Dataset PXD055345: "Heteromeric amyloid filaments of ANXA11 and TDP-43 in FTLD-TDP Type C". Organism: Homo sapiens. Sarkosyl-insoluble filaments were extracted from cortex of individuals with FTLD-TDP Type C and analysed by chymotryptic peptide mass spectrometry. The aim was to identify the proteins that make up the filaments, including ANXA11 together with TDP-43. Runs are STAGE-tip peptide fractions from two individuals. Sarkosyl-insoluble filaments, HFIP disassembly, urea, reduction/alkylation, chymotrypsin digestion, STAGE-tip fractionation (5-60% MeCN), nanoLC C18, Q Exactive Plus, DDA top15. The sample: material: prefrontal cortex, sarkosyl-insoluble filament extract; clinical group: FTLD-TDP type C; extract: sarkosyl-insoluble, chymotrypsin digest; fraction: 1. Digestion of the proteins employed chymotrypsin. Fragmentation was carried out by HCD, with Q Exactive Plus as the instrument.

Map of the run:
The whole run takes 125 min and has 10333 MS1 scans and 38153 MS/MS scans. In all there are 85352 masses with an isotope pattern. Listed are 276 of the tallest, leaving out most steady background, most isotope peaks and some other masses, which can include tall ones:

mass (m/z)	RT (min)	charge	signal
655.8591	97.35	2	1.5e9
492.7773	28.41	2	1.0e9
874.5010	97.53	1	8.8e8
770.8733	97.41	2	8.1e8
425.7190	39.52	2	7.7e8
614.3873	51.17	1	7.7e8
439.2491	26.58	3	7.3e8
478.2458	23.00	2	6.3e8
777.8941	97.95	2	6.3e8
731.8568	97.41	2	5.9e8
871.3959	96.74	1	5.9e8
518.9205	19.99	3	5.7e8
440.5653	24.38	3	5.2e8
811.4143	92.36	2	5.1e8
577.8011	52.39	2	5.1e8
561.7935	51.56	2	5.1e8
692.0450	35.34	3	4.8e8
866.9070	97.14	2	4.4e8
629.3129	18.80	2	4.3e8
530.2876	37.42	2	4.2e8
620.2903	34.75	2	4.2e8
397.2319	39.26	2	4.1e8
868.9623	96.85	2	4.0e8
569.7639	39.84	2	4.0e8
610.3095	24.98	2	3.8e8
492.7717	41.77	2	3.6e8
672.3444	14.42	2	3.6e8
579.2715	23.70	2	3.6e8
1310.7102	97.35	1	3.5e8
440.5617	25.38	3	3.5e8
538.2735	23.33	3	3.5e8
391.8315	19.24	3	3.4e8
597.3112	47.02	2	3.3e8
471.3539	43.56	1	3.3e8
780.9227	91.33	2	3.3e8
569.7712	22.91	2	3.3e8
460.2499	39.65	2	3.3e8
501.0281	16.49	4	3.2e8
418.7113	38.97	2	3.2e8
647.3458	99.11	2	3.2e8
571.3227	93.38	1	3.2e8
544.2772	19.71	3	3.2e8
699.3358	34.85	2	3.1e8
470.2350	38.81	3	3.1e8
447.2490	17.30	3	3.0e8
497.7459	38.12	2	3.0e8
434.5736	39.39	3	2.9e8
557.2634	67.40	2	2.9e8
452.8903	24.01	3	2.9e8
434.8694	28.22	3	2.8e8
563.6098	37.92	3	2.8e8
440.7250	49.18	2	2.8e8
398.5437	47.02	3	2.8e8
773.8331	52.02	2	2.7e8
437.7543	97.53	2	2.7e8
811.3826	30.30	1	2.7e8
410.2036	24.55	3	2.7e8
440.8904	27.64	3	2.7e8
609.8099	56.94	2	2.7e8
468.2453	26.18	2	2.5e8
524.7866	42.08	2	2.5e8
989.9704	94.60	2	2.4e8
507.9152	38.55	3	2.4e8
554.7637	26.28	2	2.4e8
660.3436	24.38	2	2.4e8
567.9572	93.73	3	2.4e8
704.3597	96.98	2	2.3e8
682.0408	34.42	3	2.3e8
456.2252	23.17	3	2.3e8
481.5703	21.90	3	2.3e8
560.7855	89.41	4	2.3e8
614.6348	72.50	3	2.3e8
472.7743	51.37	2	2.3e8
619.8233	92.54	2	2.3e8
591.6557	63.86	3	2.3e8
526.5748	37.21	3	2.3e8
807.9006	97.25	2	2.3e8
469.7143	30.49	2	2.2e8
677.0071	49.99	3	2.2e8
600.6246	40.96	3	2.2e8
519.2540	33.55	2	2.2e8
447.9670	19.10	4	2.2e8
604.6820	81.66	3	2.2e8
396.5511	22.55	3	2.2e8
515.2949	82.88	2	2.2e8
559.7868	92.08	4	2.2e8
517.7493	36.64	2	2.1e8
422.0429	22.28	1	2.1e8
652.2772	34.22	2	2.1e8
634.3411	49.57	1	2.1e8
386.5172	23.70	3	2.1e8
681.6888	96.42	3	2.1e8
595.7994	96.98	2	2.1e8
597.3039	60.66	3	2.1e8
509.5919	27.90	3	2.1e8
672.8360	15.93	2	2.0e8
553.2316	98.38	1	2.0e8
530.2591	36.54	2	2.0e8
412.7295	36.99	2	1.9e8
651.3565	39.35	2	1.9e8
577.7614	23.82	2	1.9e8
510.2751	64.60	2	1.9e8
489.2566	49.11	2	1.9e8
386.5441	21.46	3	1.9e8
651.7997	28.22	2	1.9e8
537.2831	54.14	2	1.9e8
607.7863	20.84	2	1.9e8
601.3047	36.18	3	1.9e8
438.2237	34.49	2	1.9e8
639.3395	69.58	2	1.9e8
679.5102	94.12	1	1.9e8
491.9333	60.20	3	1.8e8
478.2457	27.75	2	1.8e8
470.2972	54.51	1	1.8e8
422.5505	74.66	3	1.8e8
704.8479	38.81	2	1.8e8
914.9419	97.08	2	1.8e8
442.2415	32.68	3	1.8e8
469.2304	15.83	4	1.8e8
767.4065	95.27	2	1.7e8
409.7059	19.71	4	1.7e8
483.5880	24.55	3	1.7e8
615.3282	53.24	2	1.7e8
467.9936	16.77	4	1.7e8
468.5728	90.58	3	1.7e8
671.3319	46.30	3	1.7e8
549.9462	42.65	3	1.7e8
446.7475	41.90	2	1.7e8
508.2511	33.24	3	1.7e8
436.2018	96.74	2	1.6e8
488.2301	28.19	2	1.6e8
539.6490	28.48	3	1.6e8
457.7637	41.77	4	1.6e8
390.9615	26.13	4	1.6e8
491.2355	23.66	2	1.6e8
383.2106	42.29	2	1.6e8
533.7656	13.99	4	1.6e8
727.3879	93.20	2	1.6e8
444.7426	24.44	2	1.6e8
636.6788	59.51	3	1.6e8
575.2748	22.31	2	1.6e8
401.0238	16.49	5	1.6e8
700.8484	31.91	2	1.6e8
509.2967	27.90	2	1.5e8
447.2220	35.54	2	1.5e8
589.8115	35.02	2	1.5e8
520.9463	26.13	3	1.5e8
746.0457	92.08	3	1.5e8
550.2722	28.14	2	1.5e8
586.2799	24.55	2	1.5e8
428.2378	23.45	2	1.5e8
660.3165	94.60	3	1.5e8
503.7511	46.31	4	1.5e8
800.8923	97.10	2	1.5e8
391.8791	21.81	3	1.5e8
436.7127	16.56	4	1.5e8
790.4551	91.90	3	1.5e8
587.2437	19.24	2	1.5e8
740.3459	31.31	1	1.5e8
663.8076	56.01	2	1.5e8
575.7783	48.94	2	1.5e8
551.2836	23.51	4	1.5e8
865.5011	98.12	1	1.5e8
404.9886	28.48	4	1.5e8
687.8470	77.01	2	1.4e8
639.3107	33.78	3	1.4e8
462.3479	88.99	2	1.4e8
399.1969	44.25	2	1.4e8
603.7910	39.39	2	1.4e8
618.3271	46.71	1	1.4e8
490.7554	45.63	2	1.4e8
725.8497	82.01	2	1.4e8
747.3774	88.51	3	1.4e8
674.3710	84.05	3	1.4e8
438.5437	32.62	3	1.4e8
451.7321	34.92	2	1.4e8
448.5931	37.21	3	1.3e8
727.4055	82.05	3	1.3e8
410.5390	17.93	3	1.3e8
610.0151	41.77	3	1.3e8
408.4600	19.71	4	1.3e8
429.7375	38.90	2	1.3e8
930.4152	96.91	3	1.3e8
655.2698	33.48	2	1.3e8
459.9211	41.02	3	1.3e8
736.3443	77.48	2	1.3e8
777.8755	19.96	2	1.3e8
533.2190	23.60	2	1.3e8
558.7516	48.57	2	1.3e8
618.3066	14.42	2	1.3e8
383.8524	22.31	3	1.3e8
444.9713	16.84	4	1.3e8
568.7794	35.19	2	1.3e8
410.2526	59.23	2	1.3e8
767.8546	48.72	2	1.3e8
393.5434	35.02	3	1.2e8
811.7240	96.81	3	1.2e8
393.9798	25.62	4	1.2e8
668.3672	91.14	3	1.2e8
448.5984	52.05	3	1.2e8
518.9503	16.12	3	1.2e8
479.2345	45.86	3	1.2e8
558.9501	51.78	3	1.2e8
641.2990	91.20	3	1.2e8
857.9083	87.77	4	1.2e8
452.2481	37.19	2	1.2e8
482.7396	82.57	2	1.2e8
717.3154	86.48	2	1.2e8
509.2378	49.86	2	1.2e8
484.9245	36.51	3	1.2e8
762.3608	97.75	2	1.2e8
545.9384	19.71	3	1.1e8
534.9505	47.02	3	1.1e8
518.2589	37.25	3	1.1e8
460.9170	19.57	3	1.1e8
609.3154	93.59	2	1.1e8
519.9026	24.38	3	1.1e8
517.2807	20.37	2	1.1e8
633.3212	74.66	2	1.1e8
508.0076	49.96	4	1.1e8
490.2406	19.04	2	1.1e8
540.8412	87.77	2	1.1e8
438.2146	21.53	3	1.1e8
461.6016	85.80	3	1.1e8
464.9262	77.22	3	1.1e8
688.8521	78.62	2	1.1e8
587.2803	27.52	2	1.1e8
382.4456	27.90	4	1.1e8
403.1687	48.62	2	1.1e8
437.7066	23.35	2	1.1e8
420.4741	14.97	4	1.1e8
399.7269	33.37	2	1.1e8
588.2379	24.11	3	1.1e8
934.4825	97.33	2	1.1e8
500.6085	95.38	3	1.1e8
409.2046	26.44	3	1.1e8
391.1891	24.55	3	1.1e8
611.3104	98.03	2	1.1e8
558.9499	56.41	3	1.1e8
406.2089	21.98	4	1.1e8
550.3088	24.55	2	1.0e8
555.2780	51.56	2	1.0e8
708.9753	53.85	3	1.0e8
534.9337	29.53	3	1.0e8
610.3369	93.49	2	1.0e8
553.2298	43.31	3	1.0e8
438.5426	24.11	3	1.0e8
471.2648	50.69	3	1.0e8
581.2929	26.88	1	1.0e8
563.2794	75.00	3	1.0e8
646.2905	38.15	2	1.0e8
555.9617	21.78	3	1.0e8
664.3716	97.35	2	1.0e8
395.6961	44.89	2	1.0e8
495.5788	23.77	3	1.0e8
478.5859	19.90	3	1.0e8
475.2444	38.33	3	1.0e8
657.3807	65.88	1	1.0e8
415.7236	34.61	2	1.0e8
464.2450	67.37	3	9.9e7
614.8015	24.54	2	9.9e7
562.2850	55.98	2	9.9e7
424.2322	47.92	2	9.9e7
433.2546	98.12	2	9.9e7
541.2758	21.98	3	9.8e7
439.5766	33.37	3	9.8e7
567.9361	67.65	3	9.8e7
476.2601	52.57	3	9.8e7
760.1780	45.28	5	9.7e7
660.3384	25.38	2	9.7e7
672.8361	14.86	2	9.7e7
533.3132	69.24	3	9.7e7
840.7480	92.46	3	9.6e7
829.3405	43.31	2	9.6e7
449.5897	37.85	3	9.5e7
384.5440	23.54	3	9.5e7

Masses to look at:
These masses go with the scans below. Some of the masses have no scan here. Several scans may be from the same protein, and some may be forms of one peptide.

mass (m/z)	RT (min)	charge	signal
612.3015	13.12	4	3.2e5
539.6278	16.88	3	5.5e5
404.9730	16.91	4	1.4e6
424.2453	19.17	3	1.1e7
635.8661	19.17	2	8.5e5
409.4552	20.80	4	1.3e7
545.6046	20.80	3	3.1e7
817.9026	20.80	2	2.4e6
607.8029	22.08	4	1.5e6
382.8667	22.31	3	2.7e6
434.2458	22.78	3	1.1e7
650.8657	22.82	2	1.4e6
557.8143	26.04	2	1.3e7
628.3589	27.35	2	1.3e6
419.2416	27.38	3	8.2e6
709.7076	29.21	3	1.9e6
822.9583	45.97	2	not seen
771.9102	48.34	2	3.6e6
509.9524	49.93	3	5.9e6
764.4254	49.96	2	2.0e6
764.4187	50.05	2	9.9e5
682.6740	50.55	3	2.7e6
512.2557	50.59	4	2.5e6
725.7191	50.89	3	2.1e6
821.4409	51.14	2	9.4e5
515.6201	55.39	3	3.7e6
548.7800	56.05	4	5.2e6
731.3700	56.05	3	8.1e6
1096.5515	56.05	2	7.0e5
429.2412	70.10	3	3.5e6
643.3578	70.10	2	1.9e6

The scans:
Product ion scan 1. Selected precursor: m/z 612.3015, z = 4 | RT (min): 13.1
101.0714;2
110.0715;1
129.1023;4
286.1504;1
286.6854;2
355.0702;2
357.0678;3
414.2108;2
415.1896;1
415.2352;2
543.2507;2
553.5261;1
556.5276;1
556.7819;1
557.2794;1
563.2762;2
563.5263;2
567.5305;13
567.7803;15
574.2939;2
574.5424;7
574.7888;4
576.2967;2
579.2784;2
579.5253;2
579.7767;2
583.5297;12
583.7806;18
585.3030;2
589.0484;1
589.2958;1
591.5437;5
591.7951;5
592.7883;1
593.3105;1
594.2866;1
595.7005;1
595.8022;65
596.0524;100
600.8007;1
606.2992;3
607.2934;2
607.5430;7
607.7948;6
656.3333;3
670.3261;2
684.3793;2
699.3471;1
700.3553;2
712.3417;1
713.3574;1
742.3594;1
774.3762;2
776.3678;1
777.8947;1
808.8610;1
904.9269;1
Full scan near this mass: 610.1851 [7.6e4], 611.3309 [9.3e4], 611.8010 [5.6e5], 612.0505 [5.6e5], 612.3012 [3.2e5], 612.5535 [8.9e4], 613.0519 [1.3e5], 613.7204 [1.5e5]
Annotated peaks: y4^2 286.6854, y6^2 +QE 415.2352, b2 +RE 286.1504, b3 +E 415.1896, b4 +Q 543.2507, b6^2 +QR 414.2108, b9^2 +QQQ 606.2992, b10^2 +Q 670.3261, y5-17 684.3793, prec-64^4 595.8022, prec-18^4 607.2934, prec-17^4 607.5430, imm(Q) 101.0714, prec-64^4 isotope 596.0524, prec-17^4 isotope 607.7948
Rank 1: REEQQRQQQQM(ox)EQERQRL isolated at M+2 (high)

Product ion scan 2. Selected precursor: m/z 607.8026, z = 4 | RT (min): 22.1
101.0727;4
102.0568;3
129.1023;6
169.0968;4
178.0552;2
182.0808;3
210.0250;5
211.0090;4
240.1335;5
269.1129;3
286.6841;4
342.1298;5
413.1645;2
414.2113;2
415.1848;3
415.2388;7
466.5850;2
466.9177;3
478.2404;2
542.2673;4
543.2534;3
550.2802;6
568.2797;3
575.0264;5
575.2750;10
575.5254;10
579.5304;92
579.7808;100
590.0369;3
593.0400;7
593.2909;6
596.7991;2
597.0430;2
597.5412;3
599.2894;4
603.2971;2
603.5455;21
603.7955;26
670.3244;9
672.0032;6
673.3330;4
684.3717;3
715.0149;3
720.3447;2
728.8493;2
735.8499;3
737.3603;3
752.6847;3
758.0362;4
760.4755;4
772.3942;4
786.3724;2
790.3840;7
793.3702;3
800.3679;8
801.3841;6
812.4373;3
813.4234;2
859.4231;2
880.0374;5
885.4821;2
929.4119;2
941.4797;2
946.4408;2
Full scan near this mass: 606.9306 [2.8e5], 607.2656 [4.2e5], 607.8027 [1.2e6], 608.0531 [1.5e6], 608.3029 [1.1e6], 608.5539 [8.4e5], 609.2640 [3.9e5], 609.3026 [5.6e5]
Annotated peaks: y4^2 286.6841, y6^2 +QE 415.2388, y10^2 673.3330, y11^2 +Q 737.3603, y12^2 +Q 801.3841, y15^3 +QQR 672.0032, y16^3 +E 715.0149, y17^3 +E 758.0362, b4 543.2534, b6^2 +QR 414.2113, b7^2 +Q 478.2404, b8^2 +Q 542.2673, b10^2 +QQ 670.3244, b11^2 +M 735.8499, b12^2 +E 800.3679, y5-17 684.3717, y6-17 812.4373, y7-17 941.4797, y11-17^2 728.8493, prec-18^4 603.2971, prec-17^4 603.5455, prec-17^4 isotope 603.7955
Rank 1: REEQQRQQQQMEQERQRL (very high)

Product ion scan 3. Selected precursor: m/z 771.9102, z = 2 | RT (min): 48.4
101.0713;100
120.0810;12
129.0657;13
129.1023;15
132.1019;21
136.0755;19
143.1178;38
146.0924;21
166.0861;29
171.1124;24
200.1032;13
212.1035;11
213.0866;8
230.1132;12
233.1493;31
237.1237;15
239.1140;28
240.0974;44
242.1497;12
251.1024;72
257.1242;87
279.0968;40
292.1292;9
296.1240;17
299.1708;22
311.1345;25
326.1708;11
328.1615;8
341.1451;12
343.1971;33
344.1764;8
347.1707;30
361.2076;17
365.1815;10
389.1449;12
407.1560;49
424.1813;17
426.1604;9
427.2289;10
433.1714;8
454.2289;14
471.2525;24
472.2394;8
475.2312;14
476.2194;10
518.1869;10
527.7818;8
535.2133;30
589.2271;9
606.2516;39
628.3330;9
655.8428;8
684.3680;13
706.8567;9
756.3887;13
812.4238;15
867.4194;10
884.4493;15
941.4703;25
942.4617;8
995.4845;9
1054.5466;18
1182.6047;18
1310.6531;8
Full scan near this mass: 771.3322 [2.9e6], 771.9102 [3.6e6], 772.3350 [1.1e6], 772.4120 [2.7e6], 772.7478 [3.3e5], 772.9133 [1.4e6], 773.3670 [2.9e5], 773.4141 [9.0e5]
Annotated peaks: y1 +L 132.1019, y2 +T 233.1493, y3 +Q 361.2076, b2 +AV 171.1124, b3 +Q 299.1708, b4 +Q 427.2289, b6 +KE 684.3680, b7 +Q 812.4238, b8 +E 941.4703, b9 +L 1054.5466, b9^2 527.7818, b10 +Q 1182.6047, b11 +Q 1310.6531, b11^2 655.8428, y3-18 343.1971, y3-17 344.1764, y4-18 471.2525, y4-17 472.2394, a2 143.1178, imm(Q) 101.0713
Rank 1: AVQQKEQELQQTL (very high)

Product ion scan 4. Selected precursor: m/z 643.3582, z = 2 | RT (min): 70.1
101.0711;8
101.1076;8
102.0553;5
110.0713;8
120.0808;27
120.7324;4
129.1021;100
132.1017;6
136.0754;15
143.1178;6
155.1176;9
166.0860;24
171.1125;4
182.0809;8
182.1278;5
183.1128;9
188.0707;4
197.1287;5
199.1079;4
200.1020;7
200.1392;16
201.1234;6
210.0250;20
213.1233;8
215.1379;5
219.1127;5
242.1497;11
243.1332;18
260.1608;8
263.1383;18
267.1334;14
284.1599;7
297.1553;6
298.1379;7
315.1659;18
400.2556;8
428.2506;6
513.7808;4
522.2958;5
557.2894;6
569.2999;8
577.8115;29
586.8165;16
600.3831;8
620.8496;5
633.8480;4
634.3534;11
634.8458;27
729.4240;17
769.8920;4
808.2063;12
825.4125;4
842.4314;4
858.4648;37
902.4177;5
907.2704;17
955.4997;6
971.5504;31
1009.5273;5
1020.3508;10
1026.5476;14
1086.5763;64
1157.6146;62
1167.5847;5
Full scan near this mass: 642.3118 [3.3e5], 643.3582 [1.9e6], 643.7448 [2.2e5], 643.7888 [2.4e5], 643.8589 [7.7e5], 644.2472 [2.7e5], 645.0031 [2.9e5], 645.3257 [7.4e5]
Annotated peaks: y1 +L 132.1017, y2 +Q 260.1608, y5 +RLA 600.3831, y6 +E 729.4240, y7 +E 858.4648, y8 +I 971.5504, y9 +D 1086.5763, y10 +A 1157.6146, b2 +KA 200.1392, b3 +D 315.1659, b4 +I 428.2506, b5 +E 557.2894, b7 +ER 842.4314, b9 +LA 1026.5476, b9^2 513.7808, b10^2 +Q 577.8115, y2-18 242.1497, y2-17 243.1332, b2-18 182.1278, b2-17 183.1128, b3-18 297.1553, b3-17 298.1379, b7-17 825.4125, b9-17 1009.5273, b10-17^2 569.2999, a1 101.1076, a4 400.2556, prec-18^2 634.3534, prec-17^2 634.8458, internal-AQ 200.1020, imm(Q) 101.0711, imm(E) 102.0553
Rank 1: KADIEERLAQL (very high)

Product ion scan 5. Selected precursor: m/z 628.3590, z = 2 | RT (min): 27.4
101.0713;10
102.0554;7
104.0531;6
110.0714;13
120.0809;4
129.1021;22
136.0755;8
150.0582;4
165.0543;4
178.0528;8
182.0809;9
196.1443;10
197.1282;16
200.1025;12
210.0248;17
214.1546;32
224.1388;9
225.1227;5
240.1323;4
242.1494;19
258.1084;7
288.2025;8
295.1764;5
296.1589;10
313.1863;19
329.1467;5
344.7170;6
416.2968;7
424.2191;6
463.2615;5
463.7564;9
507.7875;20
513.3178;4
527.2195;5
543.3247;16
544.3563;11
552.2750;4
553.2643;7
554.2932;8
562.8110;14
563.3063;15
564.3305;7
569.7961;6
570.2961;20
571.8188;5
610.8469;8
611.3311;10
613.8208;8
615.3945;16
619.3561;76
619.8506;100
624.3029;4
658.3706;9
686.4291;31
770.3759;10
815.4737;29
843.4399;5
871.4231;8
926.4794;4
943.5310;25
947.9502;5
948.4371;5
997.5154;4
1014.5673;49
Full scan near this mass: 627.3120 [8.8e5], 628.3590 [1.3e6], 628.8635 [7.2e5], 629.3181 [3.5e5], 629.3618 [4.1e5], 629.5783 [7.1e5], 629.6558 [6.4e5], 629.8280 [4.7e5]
Annotated peaks: y2 +RL 288.2025, y3 +K 416.2968, y4 +Q 544.3563, y5 +A 615.3945, y6 +A 686.4291, y7 +E 815.4737, y8 +Q 943.5310, y9 +A 1014.5673, y9^2 507.7875, y10^2 +L 564.3305, b2 +QL 242.1494, b3 +A 313.1863, b10^2 562.8110, y8-18^2 463.2615, y8-17^2 463.7564, b2-18 224.1388, b2-17 225.1227, b3-18 295.1764, b3-17 296.1589, b4-17 424.2191, b5-18 552.2750, b5-17 553.2643, b6-17 624.3029, b10-17^2 554.2932, a1 101.0713, a2 214.1546, prec-18^2 619.3561, prec-17^2 619.8506, internal-AQ 200.1025, internal-QE 258.1084, internal-AQE 329.1467, imm(E) 102.0554
Rank 1: QLAQEAAQKRL (very high)

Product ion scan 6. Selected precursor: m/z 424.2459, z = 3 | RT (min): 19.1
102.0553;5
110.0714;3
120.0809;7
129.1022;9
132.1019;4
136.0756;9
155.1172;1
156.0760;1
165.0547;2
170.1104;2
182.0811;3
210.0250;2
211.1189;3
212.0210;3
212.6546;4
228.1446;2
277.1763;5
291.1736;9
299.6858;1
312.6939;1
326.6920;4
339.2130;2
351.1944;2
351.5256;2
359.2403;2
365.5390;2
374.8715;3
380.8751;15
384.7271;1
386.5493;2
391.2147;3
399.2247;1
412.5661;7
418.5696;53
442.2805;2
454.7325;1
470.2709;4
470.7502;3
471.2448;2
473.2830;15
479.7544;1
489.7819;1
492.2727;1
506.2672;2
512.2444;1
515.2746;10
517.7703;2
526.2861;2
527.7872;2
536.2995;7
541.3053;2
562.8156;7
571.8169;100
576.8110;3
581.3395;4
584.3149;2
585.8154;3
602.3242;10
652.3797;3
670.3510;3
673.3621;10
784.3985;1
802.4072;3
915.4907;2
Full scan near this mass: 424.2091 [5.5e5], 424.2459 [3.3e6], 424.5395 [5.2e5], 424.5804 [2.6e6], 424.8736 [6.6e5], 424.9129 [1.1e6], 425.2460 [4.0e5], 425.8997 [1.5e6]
Annotated peaks: y1 +L 132.1019, y3 +RA 359.2403, y4 +N 473.2830, y5 +E 602.3242, y6 +A 673.3621, y7 +E 802.4072, y8 +I 915.4907, y9^2 +R 536.2995, y10^2 +A 571.8169, b5^2 299.6858, y5-18 584.3149, y7-18 784.3985, y9-17^2 527.7872, y10-18^2 562.8156, b3-17 339.2130, b3-17^2 170.1104, b5-17 581.3395, b5-17^2 291.1736, b6-17 652.3797, b6-17^2 326.6920, b7-17^2 391.2147, b9-17^2 526.2861, prec-17^3 418.5696, internal-AR 228.1446, internal-ARIE 470.2709, imm(E) 102.0553
Rank 1: KARIEAENRAL (very high)

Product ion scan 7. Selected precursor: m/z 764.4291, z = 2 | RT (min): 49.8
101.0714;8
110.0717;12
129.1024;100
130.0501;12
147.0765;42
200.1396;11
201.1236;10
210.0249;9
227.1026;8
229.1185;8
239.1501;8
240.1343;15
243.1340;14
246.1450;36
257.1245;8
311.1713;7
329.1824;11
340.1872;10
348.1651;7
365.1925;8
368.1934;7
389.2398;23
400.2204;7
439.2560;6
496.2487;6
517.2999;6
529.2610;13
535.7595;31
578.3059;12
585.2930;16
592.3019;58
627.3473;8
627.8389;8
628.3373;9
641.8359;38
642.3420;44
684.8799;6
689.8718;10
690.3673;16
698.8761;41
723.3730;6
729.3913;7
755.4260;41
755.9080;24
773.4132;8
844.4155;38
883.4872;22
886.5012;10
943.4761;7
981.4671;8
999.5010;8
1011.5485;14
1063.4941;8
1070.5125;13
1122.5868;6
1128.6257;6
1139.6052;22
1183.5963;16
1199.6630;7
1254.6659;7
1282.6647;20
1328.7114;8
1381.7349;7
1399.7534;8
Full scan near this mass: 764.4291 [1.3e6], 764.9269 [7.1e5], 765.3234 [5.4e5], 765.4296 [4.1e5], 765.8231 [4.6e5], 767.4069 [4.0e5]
Annotated peaks: y3 +KEL 389.2398, y4 +Q 517.2999, y6 +QQ 773.4132, y7 +L 886.5012, y9 +EL 1128.6257, y10 +A 1199.6630, y11 +E 1328.7114, y12 +A 1399.7534, b2 +KA 200.1396, b3 +E 329.1824, b4 +A 400.2204, b5 +E 529.2610, b6 +L 642.3420, b7 +L 755.4260, b8 +Q 883.4872, b9 +Q 1011.5485, b10 +Q 1139.6052, b12^2 +KE 698.8761, y2-18 243.1340, y5-18 627.3473, y5-17 628.3373, y12-18 1381.7349, b3-18 311.1713, b10-17 1122.5868, b12-18^2 689.8718, b12-17^2 690.3673, prec-17^2 755.9080, imm(Q) 101.0714
Rank 1: KAEAELLQQQKEL (high)

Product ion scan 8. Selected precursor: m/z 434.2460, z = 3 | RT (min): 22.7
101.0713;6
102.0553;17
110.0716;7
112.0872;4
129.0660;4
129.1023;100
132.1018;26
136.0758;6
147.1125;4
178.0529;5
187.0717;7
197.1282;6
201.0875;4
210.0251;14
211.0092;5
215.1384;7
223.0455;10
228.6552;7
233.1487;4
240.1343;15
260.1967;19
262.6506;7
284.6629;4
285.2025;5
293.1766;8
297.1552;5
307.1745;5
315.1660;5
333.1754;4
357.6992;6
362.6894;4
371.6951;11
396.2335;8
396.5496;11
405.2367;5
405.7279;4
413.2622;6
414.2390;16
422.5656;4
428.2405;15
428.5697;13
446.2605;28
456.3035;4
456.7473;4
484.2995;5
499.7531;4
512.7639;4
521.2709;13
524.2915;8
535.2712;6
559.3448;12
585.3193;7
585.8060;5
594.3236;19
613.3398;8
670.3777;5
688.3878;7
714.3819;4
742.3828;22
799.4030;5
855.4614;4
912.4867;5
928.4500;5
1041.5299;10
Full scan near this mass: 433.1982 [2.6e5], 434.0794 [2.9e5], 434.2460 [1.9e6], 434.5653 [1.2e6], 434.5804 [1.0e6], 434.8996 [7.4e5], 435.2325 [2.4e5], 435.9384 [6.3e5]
Annotated peaks: y1 +L 132.1018, y2 +K 260.1967, y4 +GE 446.2605, y5 +I 559.3448, y6 +E 688.3878, b2 +RK 285.2025, b3 +Q 413.2622, b4 +A 484.2995, b5 +E 613.3398, b5^2 307.1745, b6 +E 742.3828, b6^2 371.6951, b7 +I 855.4614, b7^2 428.2405, b8 +G 912.4867, b8^2 456.7473, b9 +E 1041.5299, b9^2 521.2709, b10^2 +K 585.3193, y6-18 670.3777, b3-17 396.2335, b6-18^2 362.6894, a4 456.3035, prec-17^3 428.5697, internal-GE 187.0717, internal-AE 201.0875, internal-GEK-18 297.1552, internal-GEK 315.1660, imm(Q) 101.0713, imm(E) 102.0553, imm(R-17) 112.0872
Rank 1: RKQAEEIGEKL (very high)

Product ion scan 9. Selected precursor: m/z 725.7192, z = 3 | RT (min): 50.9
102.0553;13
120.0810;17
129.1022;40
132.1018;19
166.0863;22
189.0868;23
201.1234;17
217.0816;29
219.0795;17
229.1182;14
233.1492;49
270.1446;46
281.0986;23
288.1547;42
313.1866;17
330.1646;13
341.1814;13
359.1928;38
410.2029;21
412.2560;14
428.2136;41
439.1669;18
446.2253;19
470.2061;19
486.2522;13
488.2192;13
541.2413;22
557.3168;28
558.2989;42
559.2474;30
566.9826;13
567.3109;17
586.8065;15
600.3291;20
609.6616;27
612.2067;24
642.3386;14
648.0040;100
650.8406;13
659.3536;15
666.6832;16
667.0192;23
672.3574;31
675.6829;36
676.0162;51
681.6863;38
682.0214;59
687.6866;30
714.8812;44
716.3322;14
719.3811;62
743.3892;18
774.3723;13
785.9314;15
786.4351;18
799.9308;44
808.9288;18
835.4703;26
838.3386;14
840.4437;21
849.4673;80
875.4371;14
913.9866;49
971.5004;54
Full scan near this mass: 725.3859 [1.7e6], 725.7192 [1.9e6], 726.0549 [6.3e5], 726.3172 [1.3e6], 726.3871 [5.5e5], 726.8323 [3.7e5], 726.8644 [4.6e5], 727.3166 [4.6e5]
Annotated peaks: y1 +L 132.1018, y2 +T 233.1492, y14^2 808.9288, b5 558.2989, b7 +SE 774.3723, b10^2 +LER 586.8065, b11^2 +Q 650.8406, b12^2 +K 714.8812, b13^2 +G 743.3892, b14^2 +L 799.9308, b15^2 +V 849.4673, b16^2 +E 913.9866, b17^2 +D 971.5004, y3-18 330.1646, prec-18^3 719.3811, imm(E) 102.0553
Rank 1: RKASDSELERQKGLVEDTL isolated at M+1 (very high)

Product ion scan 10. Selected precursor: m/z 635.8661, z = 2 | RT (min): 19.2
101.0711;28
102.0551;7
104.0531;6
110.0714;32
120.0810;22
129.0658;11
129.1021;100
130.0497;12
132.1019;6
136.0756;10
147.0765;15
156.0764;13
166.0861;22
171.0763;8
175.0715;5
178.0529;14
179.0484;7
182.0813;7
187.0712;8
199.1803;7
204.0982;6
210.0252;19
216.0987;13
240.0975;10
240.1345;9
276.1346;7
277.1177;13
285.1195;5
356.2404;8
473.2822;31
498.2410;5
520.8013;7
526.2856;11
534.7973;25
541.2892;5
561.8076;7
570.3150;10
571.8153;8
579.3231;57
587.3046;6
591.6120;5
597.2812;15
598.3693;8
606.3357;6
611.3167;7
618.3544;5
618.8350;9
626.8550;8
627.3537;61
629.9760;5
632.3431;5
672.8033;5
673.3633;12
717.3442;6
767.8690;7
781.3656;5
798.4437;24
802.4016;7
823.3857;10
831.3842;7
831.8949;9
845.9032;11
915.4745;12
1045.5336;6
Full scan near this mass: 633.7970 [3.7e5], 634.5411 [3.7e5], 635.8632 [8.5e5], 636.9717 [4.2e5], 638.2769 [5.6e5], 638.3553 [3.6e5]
Same neutral mass as scan 6, in a different charge state and at about the same time. Shared peaks include scan 6's y1, y4, y6, y7 and y10^2.
Annotated peaks: y1 +L 132.1019, y4 +NRA 473.2822, y6 +AE 673.3633, y7 +E 802.4016, y10^2 +ARI 571.8153, b3 +KAR 356.2404, b5 +IE 598.3693, b7 +AE 798.4437, b9^2 +NR 534.7973, b10^2 +A 570.3150, b9-17^2 526.2856, b10-17^2 561.8076, prec-18^2 626.8550, prec-17^2 627.3537, imm(E) 102.0551
Rank 1: KARIEAENRAL (very high)

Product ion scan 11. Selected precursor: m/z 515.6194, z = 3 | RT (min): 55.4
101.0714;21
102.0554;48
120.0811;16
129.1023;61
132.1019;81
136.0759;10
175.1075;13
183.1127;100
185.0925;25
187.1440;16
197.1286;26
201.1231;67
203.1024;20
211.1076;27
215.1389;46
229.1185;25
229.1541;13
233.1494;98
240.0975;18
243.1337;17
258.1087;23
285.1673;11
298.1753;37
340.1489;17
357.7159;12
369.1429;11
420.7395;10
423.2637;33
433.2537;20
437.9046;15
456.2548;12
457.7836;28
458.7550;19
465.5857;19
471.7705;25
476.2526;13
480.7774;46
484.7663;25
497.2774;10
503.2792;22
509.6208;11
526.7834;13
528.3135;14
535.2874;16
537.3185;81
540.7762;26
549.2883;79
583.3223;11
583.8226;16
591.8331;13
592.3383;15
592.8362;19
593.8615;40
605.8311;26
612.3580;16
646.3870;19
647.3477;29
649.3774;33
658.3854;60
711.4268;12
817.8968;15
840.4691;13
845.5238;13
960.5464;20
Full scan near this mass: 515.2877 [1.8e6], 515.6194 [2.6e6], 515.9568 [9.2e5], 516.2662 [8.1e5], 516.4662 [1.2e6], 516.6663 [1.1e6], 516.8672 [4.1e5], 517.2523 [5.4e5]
Annotated peaks: y1 +L 132.1019, y2 +T 233.1494, b2 +RQ 285.1673, b5 +KAQ 612.3580, b6 +V 711.4268, b7 +E 840.4691, b7^2 420.7395, b8^2 +Q 484.7663, b9^2 +E 549.2883, b10^2 +L 605.8311, y2-18 215.1389, b8-17^2 476.2526, b9-17^2 540.7762, b11-18^2 647.3477, internal-QKAQ 456.2548, imm(Q) 101.0714, imm(E) 102.0554
Rank 1: RQKAQVEQELTTL isolated at M+1 (very high)

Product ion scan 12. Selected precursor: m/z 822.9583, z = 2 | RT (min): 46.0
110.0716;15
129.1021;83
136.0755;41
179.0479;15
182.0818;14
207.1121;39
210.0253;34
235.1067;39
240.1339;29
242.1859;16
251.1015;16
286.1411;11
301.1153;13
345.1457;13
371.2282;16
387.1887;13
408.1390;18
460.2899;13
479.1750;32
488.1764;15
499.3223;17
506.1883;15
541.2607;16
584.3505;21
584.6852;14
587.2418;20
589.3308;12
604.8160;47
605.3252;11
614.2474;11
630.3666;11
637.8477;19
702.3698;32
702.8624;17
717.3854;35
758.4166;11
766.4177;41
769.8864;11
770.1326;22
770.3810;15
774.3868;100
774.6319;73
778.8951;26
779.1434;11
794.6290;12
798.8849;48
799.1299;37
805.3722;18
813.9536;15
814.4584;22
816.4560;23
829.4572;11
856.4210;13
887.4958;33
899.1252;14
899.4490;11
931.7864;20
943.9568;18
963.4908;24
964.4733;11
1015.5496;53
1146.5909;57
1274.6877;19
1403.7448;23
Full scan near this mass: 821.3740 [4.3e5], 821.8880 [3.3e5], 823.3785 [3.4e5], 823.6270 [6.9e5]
Annotated peaks: y4 460.2899, y5 +E 589.3308, y6 +Q 717.3854, y7 +V 816.4560, y8 +A 887.4958, y9 +Q 1015.5496, y10 +M 1146.5909, y11 +K 1274.6877, y11^2 637.8477, y12 +E 1403.7448, y12^2 702.3698, y13^2 +K 766.4177, b2 +LK 242.1859, b3 +E 371.2282, b4 +K 499.3223, b5 +M 630.3666, b6 +Q 758.4166, b7 +A 829.4572, prec-18^2 813.9536, prec-18^2 isotope 814.4584
Rank 1: LKEKMQAVQEATRL (very high)

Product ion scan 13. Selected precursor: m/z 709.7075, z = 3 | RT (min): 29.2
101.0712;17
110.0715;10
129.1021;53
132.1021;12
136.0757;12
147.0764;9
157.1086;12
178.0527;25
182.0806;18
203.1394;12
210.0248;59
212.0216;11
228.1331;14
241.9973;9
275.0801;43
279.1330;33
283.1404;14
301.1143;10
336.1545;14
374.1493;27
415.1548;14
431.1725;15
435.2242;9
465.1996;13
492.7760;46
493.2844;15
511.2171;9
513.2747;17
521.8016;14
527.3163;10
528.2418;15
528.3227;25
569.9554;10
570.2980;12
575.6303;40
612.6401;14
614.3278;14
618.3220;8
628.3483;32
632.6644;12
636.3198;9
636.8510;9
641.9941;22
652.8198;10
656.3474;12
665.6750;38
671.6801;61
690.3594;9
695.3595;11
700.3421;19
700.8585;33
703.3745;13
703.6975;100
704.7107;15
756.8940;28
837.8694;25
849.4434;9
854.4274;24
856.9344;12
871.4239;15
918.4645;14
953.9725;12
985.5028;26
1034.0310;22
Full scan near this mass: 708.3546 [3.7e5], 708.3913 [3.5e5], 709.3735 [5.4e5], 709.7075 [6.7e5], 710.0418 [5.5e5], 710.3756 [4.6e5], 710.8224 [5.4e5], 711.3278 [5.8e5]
Annotated peaks: y1 +L 132.1021, y2 +A 203.1394, y12^2 628.3483, y14^2 +QE 756.8940, y16^2 +AE 856.9344, y18^2 +KE 985.5028, b5 614.3278, b7 +QE 871.4239, y5-18 513.2747, b12-17^2 690.3594, b15-17^2 854.4274, b16-17^2 918.4645, b17-17^2 953.9725, prec-18^3 703.3745, prec-17^3 703.6975, imm(Q) 101.0712
Rank 1: RKEAEQEAARRAQAEQAAL isolated at M+1 (high)

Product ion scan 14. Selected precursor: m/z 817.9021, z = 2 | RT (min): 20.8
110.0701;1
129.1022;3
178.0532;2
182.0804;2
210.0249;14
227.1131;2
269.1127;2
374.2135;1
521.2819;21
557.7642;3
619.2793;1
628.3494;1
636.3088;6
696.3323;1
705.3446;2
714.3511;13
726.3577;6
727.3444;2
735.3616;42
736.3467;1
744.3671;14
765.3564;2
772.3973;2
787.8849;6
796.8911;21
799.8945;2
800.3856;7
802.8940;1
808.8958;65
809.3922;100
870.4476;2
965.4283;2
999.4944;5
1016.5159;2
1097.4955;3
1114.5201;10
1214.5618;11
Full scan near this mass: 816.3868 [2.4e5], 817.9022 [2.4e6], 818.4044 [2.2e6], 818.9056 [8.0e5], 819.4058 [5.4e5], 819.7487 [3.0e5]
Annotated peaks: y4 521.2819, y5 +D 636.3088, y6 +E 765.3564, y8 +AE 965.4283, y12^2 696.3323, b8 870.4476, b9 +E 999.4944, b10 +D 1114.5201, b10^2 557.7642, b13^2 +AQR 735.3616, y5-17 619.2793, b2-17 227.1131, b10-17 1097.4955, b13-18^2 726.3577, prec-18^2 808.8958, prec-17^2 809.3922
Rank 1: SRAQARAEEDAQRF (high)

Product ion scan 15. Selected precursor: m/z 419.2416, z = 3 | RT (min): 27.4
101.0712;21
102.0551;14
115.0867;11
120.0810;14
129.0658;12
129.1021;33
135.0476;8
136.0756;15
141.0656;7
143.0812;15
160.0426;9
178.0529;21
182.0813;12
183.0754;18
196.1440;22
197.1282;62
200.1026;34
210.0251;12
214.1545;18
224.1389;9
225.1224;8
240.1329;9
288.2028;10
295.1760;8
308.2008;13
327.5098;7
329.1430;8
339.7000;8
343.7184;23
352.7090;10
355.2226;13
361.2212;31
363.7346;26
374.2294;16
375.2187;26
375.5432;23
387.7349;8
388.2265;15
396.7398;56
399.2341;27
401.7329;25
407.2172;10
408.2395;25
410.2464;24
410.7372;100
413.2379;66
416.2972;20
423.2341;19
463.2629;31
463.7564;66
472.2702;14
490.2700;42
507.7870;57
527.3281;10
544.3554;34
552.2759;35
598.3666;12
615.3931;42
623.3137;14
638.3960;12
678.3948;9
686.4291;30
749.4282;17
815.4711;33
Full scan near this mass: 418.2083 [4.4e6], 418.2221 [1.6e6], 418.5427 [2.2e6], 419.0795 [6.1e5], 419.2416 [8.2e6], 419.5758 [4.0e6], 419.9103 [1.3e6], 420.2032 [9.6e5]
The same neutral mass as scan 5, at another charge and at about the same time. Shared peaks include scan 5's y2, y3, y4, y5, y6, y7 and y9^2.
Annotated peaks: y2 +RL 288.2028, y3 +K 416.2972, y4 +Q 544.3554, y5 +A 615.3931, y5^2 308.2008, y6 +A 686.4291, y6^2 343.7184, y7 +E 815.4711, y7^2 408.2395, y8^2 +Q 472.2702, y9^2 +A 507.7870, y4-17 527.3281, y5-17 598.3666, y7-18^2 399.2341, y8-18^2 463.2629, y8-17^2 463.7564, b2-18 224.1389, b2-17 225.1224, b3-18 295.1760, b4-18 423.2341, b5-18 552.2759, b6-18 623.3137, a1 101.0712, a2 214.1545, prec-18^3 413.2379, internal-AA-28 115.0867, internal-AA 143.0812, internal-AQ 200.1026, internal-AQE 329.1430, imm(E) 102.0551
Rank 1: QLAQEAAQKRL (very high)

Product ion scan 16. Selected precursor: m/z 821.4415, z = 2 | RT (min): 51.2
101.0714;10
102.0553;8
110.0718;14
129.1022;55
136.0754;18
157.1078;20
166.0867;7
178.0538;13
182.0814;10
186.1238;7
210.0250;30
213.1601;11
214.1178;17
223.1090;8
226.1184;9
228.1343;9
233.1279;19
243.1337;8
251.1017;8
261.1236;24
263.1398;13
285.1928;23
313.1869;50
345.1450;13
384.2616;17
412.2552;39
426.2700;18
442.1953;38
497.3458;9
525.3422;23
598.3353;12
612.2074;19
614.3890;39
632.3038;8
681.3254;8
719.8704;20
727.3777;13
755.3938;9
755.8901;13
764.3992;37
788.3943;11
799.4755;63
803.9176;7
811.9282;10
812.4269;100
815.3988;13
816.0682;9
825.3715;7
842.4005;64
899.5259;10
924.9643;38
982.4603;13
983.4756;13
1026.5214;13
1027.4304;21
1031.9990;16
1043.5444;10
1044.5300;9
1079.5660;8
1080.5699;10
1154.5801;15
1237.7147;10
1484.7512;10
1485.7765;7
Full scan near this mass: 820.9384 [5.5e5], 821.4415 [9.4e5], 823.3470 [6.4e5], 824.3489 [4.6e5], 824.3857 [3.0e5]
Annotated peaks: y7 799.4755, y9 +ED 1043.5444, y13 1484.7512, b5 598.3353, b6 +E 727.3777, b7 +D 842.4005, b9 +LA 1026.5214, b10 +Q 1154.5801, b12^2 +QR 719.8704, b13^2 +A 755.3938, b7-17 825.3715, prec-18^2 811.9282, prec-17^2 812.4269, internal-QLA 313.1869, imm(Q) 101.0714, imm(E) 102.0553, b13^2 isotope 755.8901
Rank 1: RQLAEEDLAQQRAL isolated at M+1 (very high)

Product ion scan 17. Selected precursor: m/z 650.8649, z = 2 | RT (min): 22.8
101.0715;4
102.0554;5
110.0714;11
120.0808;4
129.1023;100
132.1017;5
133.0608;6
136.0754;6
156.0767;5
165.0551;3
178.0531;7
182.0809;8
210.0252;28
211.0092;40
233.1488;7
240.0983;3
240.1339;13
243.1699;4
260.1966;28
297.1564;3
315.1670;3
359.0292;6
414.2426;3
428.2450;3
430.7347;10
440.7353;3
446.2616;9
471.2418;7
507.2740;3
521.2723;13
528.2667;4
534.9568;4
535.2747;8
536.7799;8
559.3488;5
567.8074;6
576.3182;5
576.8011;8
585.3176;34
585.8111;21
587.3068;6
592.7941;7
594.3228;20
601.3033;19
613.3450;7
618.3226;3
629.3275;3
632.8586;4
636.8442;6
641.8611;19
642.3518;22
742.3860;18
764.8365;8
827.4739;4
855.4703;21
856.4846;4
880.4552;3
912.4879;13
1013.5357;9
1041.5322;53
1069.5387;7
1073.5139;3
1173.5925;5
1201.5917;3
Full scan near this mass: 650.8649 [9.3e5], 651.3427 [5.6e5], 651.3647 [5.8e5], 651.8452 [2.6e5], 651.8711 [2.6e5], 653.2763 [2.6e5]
Same neutral mass as scan 8, at another charge and at about the same time. Recurring here: that scan's b8, b9, b9^2, b10^2, y1, y2, y4 and y5.
Annotated peaks: y1 +L 132.1017, y2 +K 260.1966, y4 +GE 446.2616, y5 +I 559.3488, b5 613.3450, b6 +E 742.3860, b7 +I 855.4703, b7^2 428.2450, b8 +G 912.4879, b9 +E 1041.5322, b9^2 521.2723, b10^2 +K 585.3176, y2-17 243.1699, b10-18^2 576.3182, b10-17^2 576.8011, a7 827.4739, a9 1013.5357, prec-18^2 641.8611, prec-17^2 642.3518, internal-GEK-18 297.1564, internal-GEK 315.1670, imm(Q) 101.0715, imm(E) 102.0554
Rank 1: RKQAEEIGEKL (very high)

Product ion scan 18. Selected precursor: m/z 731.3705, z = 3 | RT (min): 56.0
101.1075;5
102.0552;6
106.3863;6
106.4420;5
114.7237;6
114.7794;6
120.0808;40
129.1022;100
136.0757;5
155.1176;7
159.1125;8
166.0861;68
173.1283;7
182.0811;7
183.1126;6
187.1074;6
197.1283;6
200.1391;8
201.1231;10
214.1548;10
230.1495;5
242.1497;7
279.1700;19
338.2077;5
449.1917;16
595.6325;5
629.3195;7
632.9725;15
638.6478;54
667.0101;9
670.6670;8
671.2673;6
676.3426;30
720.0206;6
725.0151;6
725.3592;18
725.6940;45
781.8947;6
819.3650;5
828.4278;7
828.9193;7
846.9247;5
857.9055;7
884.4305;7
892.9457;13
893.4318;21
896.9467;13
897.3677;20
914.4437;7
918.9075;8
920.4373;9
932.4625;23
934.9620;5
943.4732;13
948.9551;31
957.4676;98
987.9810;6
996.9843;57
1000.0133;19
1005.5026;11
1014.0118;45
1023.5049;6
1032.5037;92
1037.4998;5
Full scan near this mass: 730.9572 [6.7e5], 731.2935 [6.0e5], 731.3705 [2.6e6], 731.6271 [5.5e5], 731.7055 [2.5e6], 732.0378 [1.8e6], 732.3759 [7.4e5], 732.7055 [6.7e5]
Annotated peaks: y1 +F 166.0861, y2 +L 279.1700, y7 893.4318, y13^2 781.8947, y15^2 +TE 896.9467, y16^2 +A 932.4625, y17^2 +E 996.9843, y18^2 +A 1032.5037, b2 +KA 200.1391, b15^2 828.4278, b16^2 +E 892.9457, b17^2 +E 957.4676, b18^2 +L 1014.0118, y17-18^2 987.9810, y18-18^2 1023.5049, b2-17 183.1126, b16-17^2 884.4305, b17-17^2 948.9551, b18-17^2 1005.5026, a1 101.1075, prec-18^3 725.3592, prec-17^3 725.6940, imm(E) 102.0552, imm(F) 120.0808
Rank 1: KAEATEAARQRSQVEEELF (very high)

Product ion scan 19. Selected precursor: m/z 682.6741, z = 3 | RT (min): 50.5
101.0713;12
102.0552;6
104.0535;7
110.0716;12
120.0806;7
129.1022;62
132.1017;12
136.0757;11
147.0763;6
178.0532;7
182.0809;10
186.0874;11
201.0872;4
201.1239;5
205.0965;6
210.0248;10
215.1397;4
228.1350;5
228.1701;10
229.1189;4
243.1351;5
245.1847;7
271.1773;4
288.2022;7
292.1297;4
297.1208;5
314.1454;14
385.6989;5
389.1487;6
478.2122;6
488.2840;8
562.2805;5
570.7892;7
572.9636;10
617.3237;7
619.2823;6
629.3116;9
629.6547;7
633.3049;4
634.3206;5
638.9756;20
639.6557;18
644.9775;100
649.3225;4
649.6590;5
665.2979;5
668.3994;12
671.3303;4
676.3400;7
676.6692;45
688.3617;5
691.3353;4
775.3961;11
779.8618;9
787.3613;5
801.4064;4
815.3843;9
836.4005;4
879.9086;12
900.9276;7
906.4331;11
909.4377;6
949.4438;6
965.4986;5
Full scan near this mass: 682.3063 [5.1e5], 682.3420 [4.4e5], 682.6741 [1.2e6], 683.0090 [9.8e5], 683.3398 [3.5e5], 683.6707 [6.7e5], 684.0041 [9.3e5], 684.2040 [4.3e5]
Annotated peaks: y1 +L 132.1017, y2 +R 288.2022, y4 +AE 488.2840, y5 +E 617.3237, y6 +A 688.3617, y7 +S 775.3961, y8 +M 906.4331, y14^3 572.9636, y16^3 +AE 639.6557, b2 +EA 201.0872, b6^2 385.6989, b9^2 +QLE 570.7892, b13^2 779.8618, b14^2 +A 815.3843, b15^2 +E 879.9086, y2-17 271.1773, y6-17 671.3303, b9-17^2 562.2805, b16-17^2 949.4438, a1 102.0552, prec-18^3 676.6692, imm(Q) 101.0713, imm(M) 104.0535
Rank 1: EAERQRQLEMSAEAERL (very high)

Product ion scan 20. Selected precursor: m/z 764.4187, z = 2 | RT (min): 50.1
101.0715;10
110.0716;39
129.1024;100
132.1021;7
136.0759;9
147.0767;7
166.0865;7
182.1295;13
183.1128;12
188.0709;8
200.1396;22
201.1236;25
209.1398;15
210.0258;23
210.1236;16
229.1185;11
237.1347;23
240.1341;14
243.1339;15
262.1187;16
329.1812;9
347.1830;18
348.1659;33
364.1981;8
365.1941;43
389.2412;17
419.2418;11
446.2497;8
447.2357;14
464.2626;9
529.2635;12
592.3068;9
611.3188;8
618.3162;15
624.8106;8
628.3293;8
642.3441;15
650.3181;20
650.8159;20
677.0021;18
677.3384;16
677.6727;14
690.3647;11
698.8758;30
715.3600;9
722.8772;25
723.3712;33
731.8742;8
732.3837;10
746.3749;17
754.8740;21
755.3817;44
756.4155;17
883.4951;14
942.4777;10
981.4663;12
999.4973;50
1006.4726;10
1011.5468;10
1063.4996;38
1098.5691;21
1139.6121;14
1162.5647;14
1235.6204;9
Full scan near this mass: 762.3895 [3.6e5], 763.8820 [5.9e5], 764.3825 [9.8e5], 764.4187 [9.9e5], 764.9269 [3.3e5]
Same precursor as scan 7 and at about the same time. Shared peaks include that scan's b3, b5, b6, b8, b9, b10, b12^2 and y3.
Annotated peaks: y1 +L 132.1021, y3 +KE 389.2412, b2 +KA 200.1396, b3 +E 329.1812, b5 +AE 529.2635, b6 +L 642.3441, b8 +LQ 883.4951, b9 +Q 1011.5468, b10 +Q 1139.6121, b12^2 +KE 698.8758, y2-18 243.1339, y5-17 628.3293, b2-18 182.1295, b2-17 183.1128, b12-17^2 690.3647, imm(Q) 101.0715
Rank 1: KAEAELLQQQKEL (very high)

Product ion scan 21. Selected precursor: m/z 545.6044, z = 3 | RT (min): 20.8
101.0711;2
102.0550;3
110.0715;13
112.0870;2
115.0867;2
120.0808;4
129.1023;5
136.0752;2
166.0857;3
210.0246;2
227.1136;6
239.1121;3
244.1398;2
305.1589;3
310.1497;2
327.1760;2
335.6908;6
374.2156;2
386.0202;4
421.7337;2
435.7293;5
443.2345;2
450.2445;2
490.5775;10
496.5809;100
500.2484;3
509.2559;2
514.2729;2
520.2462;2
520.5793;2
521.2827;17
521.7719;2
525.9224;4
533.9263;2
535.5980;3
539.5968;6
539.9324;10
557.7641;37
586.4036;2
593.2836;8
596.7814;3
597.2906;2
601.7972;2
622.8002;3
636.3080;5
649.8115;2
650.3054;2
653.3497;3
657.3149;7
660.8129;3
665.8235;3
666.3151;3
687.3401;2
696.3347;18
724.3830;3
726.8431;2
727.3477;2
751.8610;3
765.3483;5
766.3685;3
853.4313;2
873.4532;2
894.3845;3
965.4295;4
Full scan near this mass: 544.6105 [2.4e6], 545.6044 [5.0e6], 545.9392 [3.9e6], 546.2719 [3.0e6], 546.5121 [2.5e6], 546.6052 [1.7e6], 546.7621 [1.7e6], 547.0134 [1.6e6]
The same neutral mass as scan 14, in a different charge state and at about the same time. The peaks in common include scan 14's b10^2, y4, y5, y6, y8 and y12^2.
Annotated peaks: y1 +F 166.0857, y3 +QR 450.2445, y4 +A 521.2827, y5 +D 636.3080, y6 +E 765.3483, y7 +E 894.3845, y8 +A 965.4295, y10^2 +AR 596.7814, y11^2 +Q 660.8129, y12^2 +A 696.3347, b2 +SR 244.1398, b4 +AQ 443.2345, b5 +A 514.2729, b6^2 +R 335.6908, b8^2 +AE 435.7293, b9^2 +E 500.2484, b10^2 +D 557.7641, b11^2 +A 593.2836, b12^2 +Q 657.3149, y2-17 305.1589, y5-17^2 310.1497, y12-18^2 687.3401, b2-17 227.1136, b6-17 653.3497, b6-17^2 327.1760, b7-17 724.3830, b8-17 853.4313, b13-17^2 726.8431, prec-18^3 539.5968, prec-17^3 539.9324, imm(Q) 101.0711, imm(E) 102.0550, imm(R-17) 112.0870, imm(F) 120.0808, b13-17^2 isotope 727.3477
Rank 1: SRAQARAEEDAQRF (very high)

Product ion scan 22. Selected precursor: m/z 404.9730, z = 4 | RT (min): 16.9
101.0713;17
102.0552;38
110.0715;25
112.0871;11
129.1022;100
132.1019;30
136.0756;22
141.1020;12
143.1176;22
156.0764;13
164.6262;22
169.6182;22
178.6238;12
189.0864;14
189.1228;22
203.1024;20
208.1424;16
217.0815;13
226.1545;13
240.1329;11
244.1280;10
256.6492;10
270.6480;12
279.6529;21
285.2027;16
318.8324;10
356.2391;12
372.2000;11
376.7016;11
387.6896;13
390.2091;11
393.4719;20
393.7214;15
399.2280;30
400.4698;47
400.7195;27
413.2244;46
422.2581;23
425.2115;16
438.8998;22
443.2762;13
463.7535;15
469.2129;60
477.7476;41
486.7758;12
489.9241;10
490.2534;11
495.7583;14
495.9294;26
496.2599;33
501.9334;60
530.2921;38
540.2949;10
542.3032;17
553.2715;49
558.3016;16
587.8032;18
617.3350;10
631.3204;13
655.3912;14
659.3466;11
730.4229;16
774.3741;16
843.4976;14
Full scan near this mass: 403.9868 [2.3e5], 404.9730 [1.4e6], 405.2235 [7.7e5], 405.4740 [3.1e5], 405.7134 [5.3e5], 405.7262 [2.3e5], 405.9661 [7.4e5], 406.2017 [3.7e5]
Annotated peaks: y1 +L 132.1019, y2 +G 189.1228, y6 730.4229, y7 +L 843.4976, y7^2 422.2581, y8^2 +E 486.7758, y9^2 +S 530.2921, y10^2 +D 587.8032, y11^2 +S 631.3204, b2 +RK 285.2027, b3 +A 356.2391, b3^2 178.6238, b4 +S 443.2762, b5 +D 558.3016, b5^2 279.6529, b7 +SE 774.3741, b7^2 387.6896, b13^3 495.9294, b3-18^2 169.6182, b5-18^2 270.6480, prec-18^4 400.4698, prec-17^4 400.7195, internal-ERQK 542.3032, imm(Q) 101.0713, imm(E) 102.0552, imm(R-17) 112.0871, b13^3 isotope 496.2599
Rank 1: RKASDSELERQKGL (very high)

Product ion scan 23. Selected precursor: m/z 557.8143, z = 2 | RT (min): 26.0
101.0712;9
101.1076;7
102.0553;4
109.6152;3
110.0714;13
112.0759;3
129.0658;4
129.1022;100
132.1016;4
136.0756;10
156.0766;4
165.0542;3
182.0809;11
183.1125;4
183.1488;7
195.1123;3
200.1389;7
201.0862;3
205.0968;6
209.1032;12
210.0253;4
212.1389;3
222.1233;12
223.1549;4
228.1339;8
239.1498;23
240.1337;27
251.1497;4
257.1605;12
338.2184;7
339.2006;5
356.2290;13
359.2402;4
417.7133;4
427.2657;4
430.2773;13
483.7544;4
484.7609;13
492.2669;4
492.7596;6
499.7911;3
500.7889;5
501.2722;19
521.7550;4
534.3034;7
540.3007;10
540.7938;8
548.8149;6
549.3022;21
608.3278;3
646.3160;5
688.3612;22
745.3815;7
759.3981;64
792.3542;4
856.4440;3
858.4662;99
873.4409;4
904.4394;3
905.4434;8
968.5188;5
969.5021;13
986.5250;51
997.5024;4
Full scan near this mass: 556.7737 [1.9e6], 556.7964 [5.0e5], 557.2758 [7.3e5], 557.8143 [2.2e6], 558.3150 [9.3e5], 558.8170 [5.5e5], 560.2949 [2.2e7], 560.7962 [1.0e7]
Annotated peaks: y1 +L 132.1016, y3 +AR 359.2402, y4 +A 430.2773, y6 +EE 688.3612, y7 +A 759.3981, y8 +V 858.4662, y9 +Q 986.5250, b2 +KQ 257.1605, b3 +V 356.2290, b4 +A 427.2657, b9^2 492.2669, y9-18 968.5188, y9-17 969.5021, y9-18^2 484.7609, b2-18 239.1498, b2-17 240.1337, b3-18 338.2184, b3-17 339.2006, b9-17^2 483.7544, a1 101.1076, prec-17^2 549.3022, internal-QV-28 200.1389, internal-AE 201.0862, internal-QV 228.1339, imm(Q) 101.0712, imm(E) 102.0553
Rank 1: KQVAEEAARL (very high)

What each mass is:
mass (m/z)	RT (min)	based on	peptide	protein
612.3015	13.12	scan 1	REEQQRQQQQM(ox)EQERQRL isolated at M+2	PLEC
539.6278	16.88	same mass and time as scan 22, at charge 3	RKASDSELERQKGL	PLEC
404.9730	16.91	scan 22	RKASDSELERQKGL	PLEC
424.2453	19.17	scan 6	KARIEAENRAL	PLEC
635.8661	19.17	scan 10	KARIEAENRAL	PLEC
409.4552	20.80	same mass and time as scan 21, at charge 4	SRAQARAEEDAQRF	PLEC
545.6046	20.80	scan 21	SRAQARAEEDAQRF	PLEC
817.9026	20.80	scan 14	SRAQARAEEDAQRF	PLEC
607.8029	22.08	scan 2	REEQQRQQQQMEQERQRL	PLEC
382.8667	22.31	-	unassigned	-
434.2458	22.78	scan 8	RKQAEEIGEKL	PLEC
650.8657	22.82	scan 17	RKQAEEIGEKL	PLEC
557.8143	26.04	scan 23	KQVAEEAARL	PLEC
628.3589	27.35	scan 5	QLAQEAAQKRL	PLEC
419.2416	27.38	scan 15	QLAQEAAQKRL	PLEC
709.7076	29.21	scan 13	RKEAEQEAARRAQAEQAAL isolated at M+1	PLEC
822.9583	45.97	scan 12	LKEKMQAVQEATRL	PLEC
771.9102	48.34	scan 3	AVQQKEQELQQTL	PLEC
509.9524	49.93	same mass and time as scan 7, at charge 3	KAEAELLQQQKEL	PLEC
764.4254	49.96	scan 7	KAEAELLQQQKEL	PLEC
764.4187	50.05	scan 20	KAEAELLQQQKEL	PLEC
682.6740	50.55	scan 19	EAERQRQLEMSAEAERL	PLEC
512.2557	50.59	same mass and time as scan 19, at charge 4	EAERQRQLEMSAEAERL	PLEC
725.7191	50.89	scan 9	RKASDSELERQKGLVEDTL isolated at M+1	PLEC
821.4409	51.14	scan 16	RQLAEEDLAQQRAL isolated at M+1	PLEC
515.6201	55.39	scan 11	RQKAQVEQELTTL isolated at M+1	PLEC
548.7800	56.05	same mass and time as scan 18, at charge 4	KAEATEAARQRSQVEEELF	PLEC
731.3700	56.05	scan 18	KAEATEAARQRSQVEEELF	PLEC
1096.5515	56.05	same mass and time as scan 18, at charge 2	KAEATEAARQRSQVEEELF	PLEC
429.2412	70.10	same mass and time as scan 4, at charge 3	KADIEERLAQL	PLEC
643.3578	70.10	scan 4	KADIEERLAQL	PLEC

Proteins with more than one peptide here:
- Scans 1, 2, 3, 4, 5, 6, 7, 8, 9, 10, 11, 12, 13, 14, 15, 16, 17, 18, 19, 20, 21, 22 and 23: 17 peptides of Plectin (PLEC, Q15149). These scans cover residues 2025-2054, 2174-2184, 2194-2206, 2276-2294, 2316-2328, 2350-2368, 2381-2391, 2411-2420, 2431-2444, 2449-2475, 2506-2522, 2530-2554 and 2668-2685 of its 4684 residues.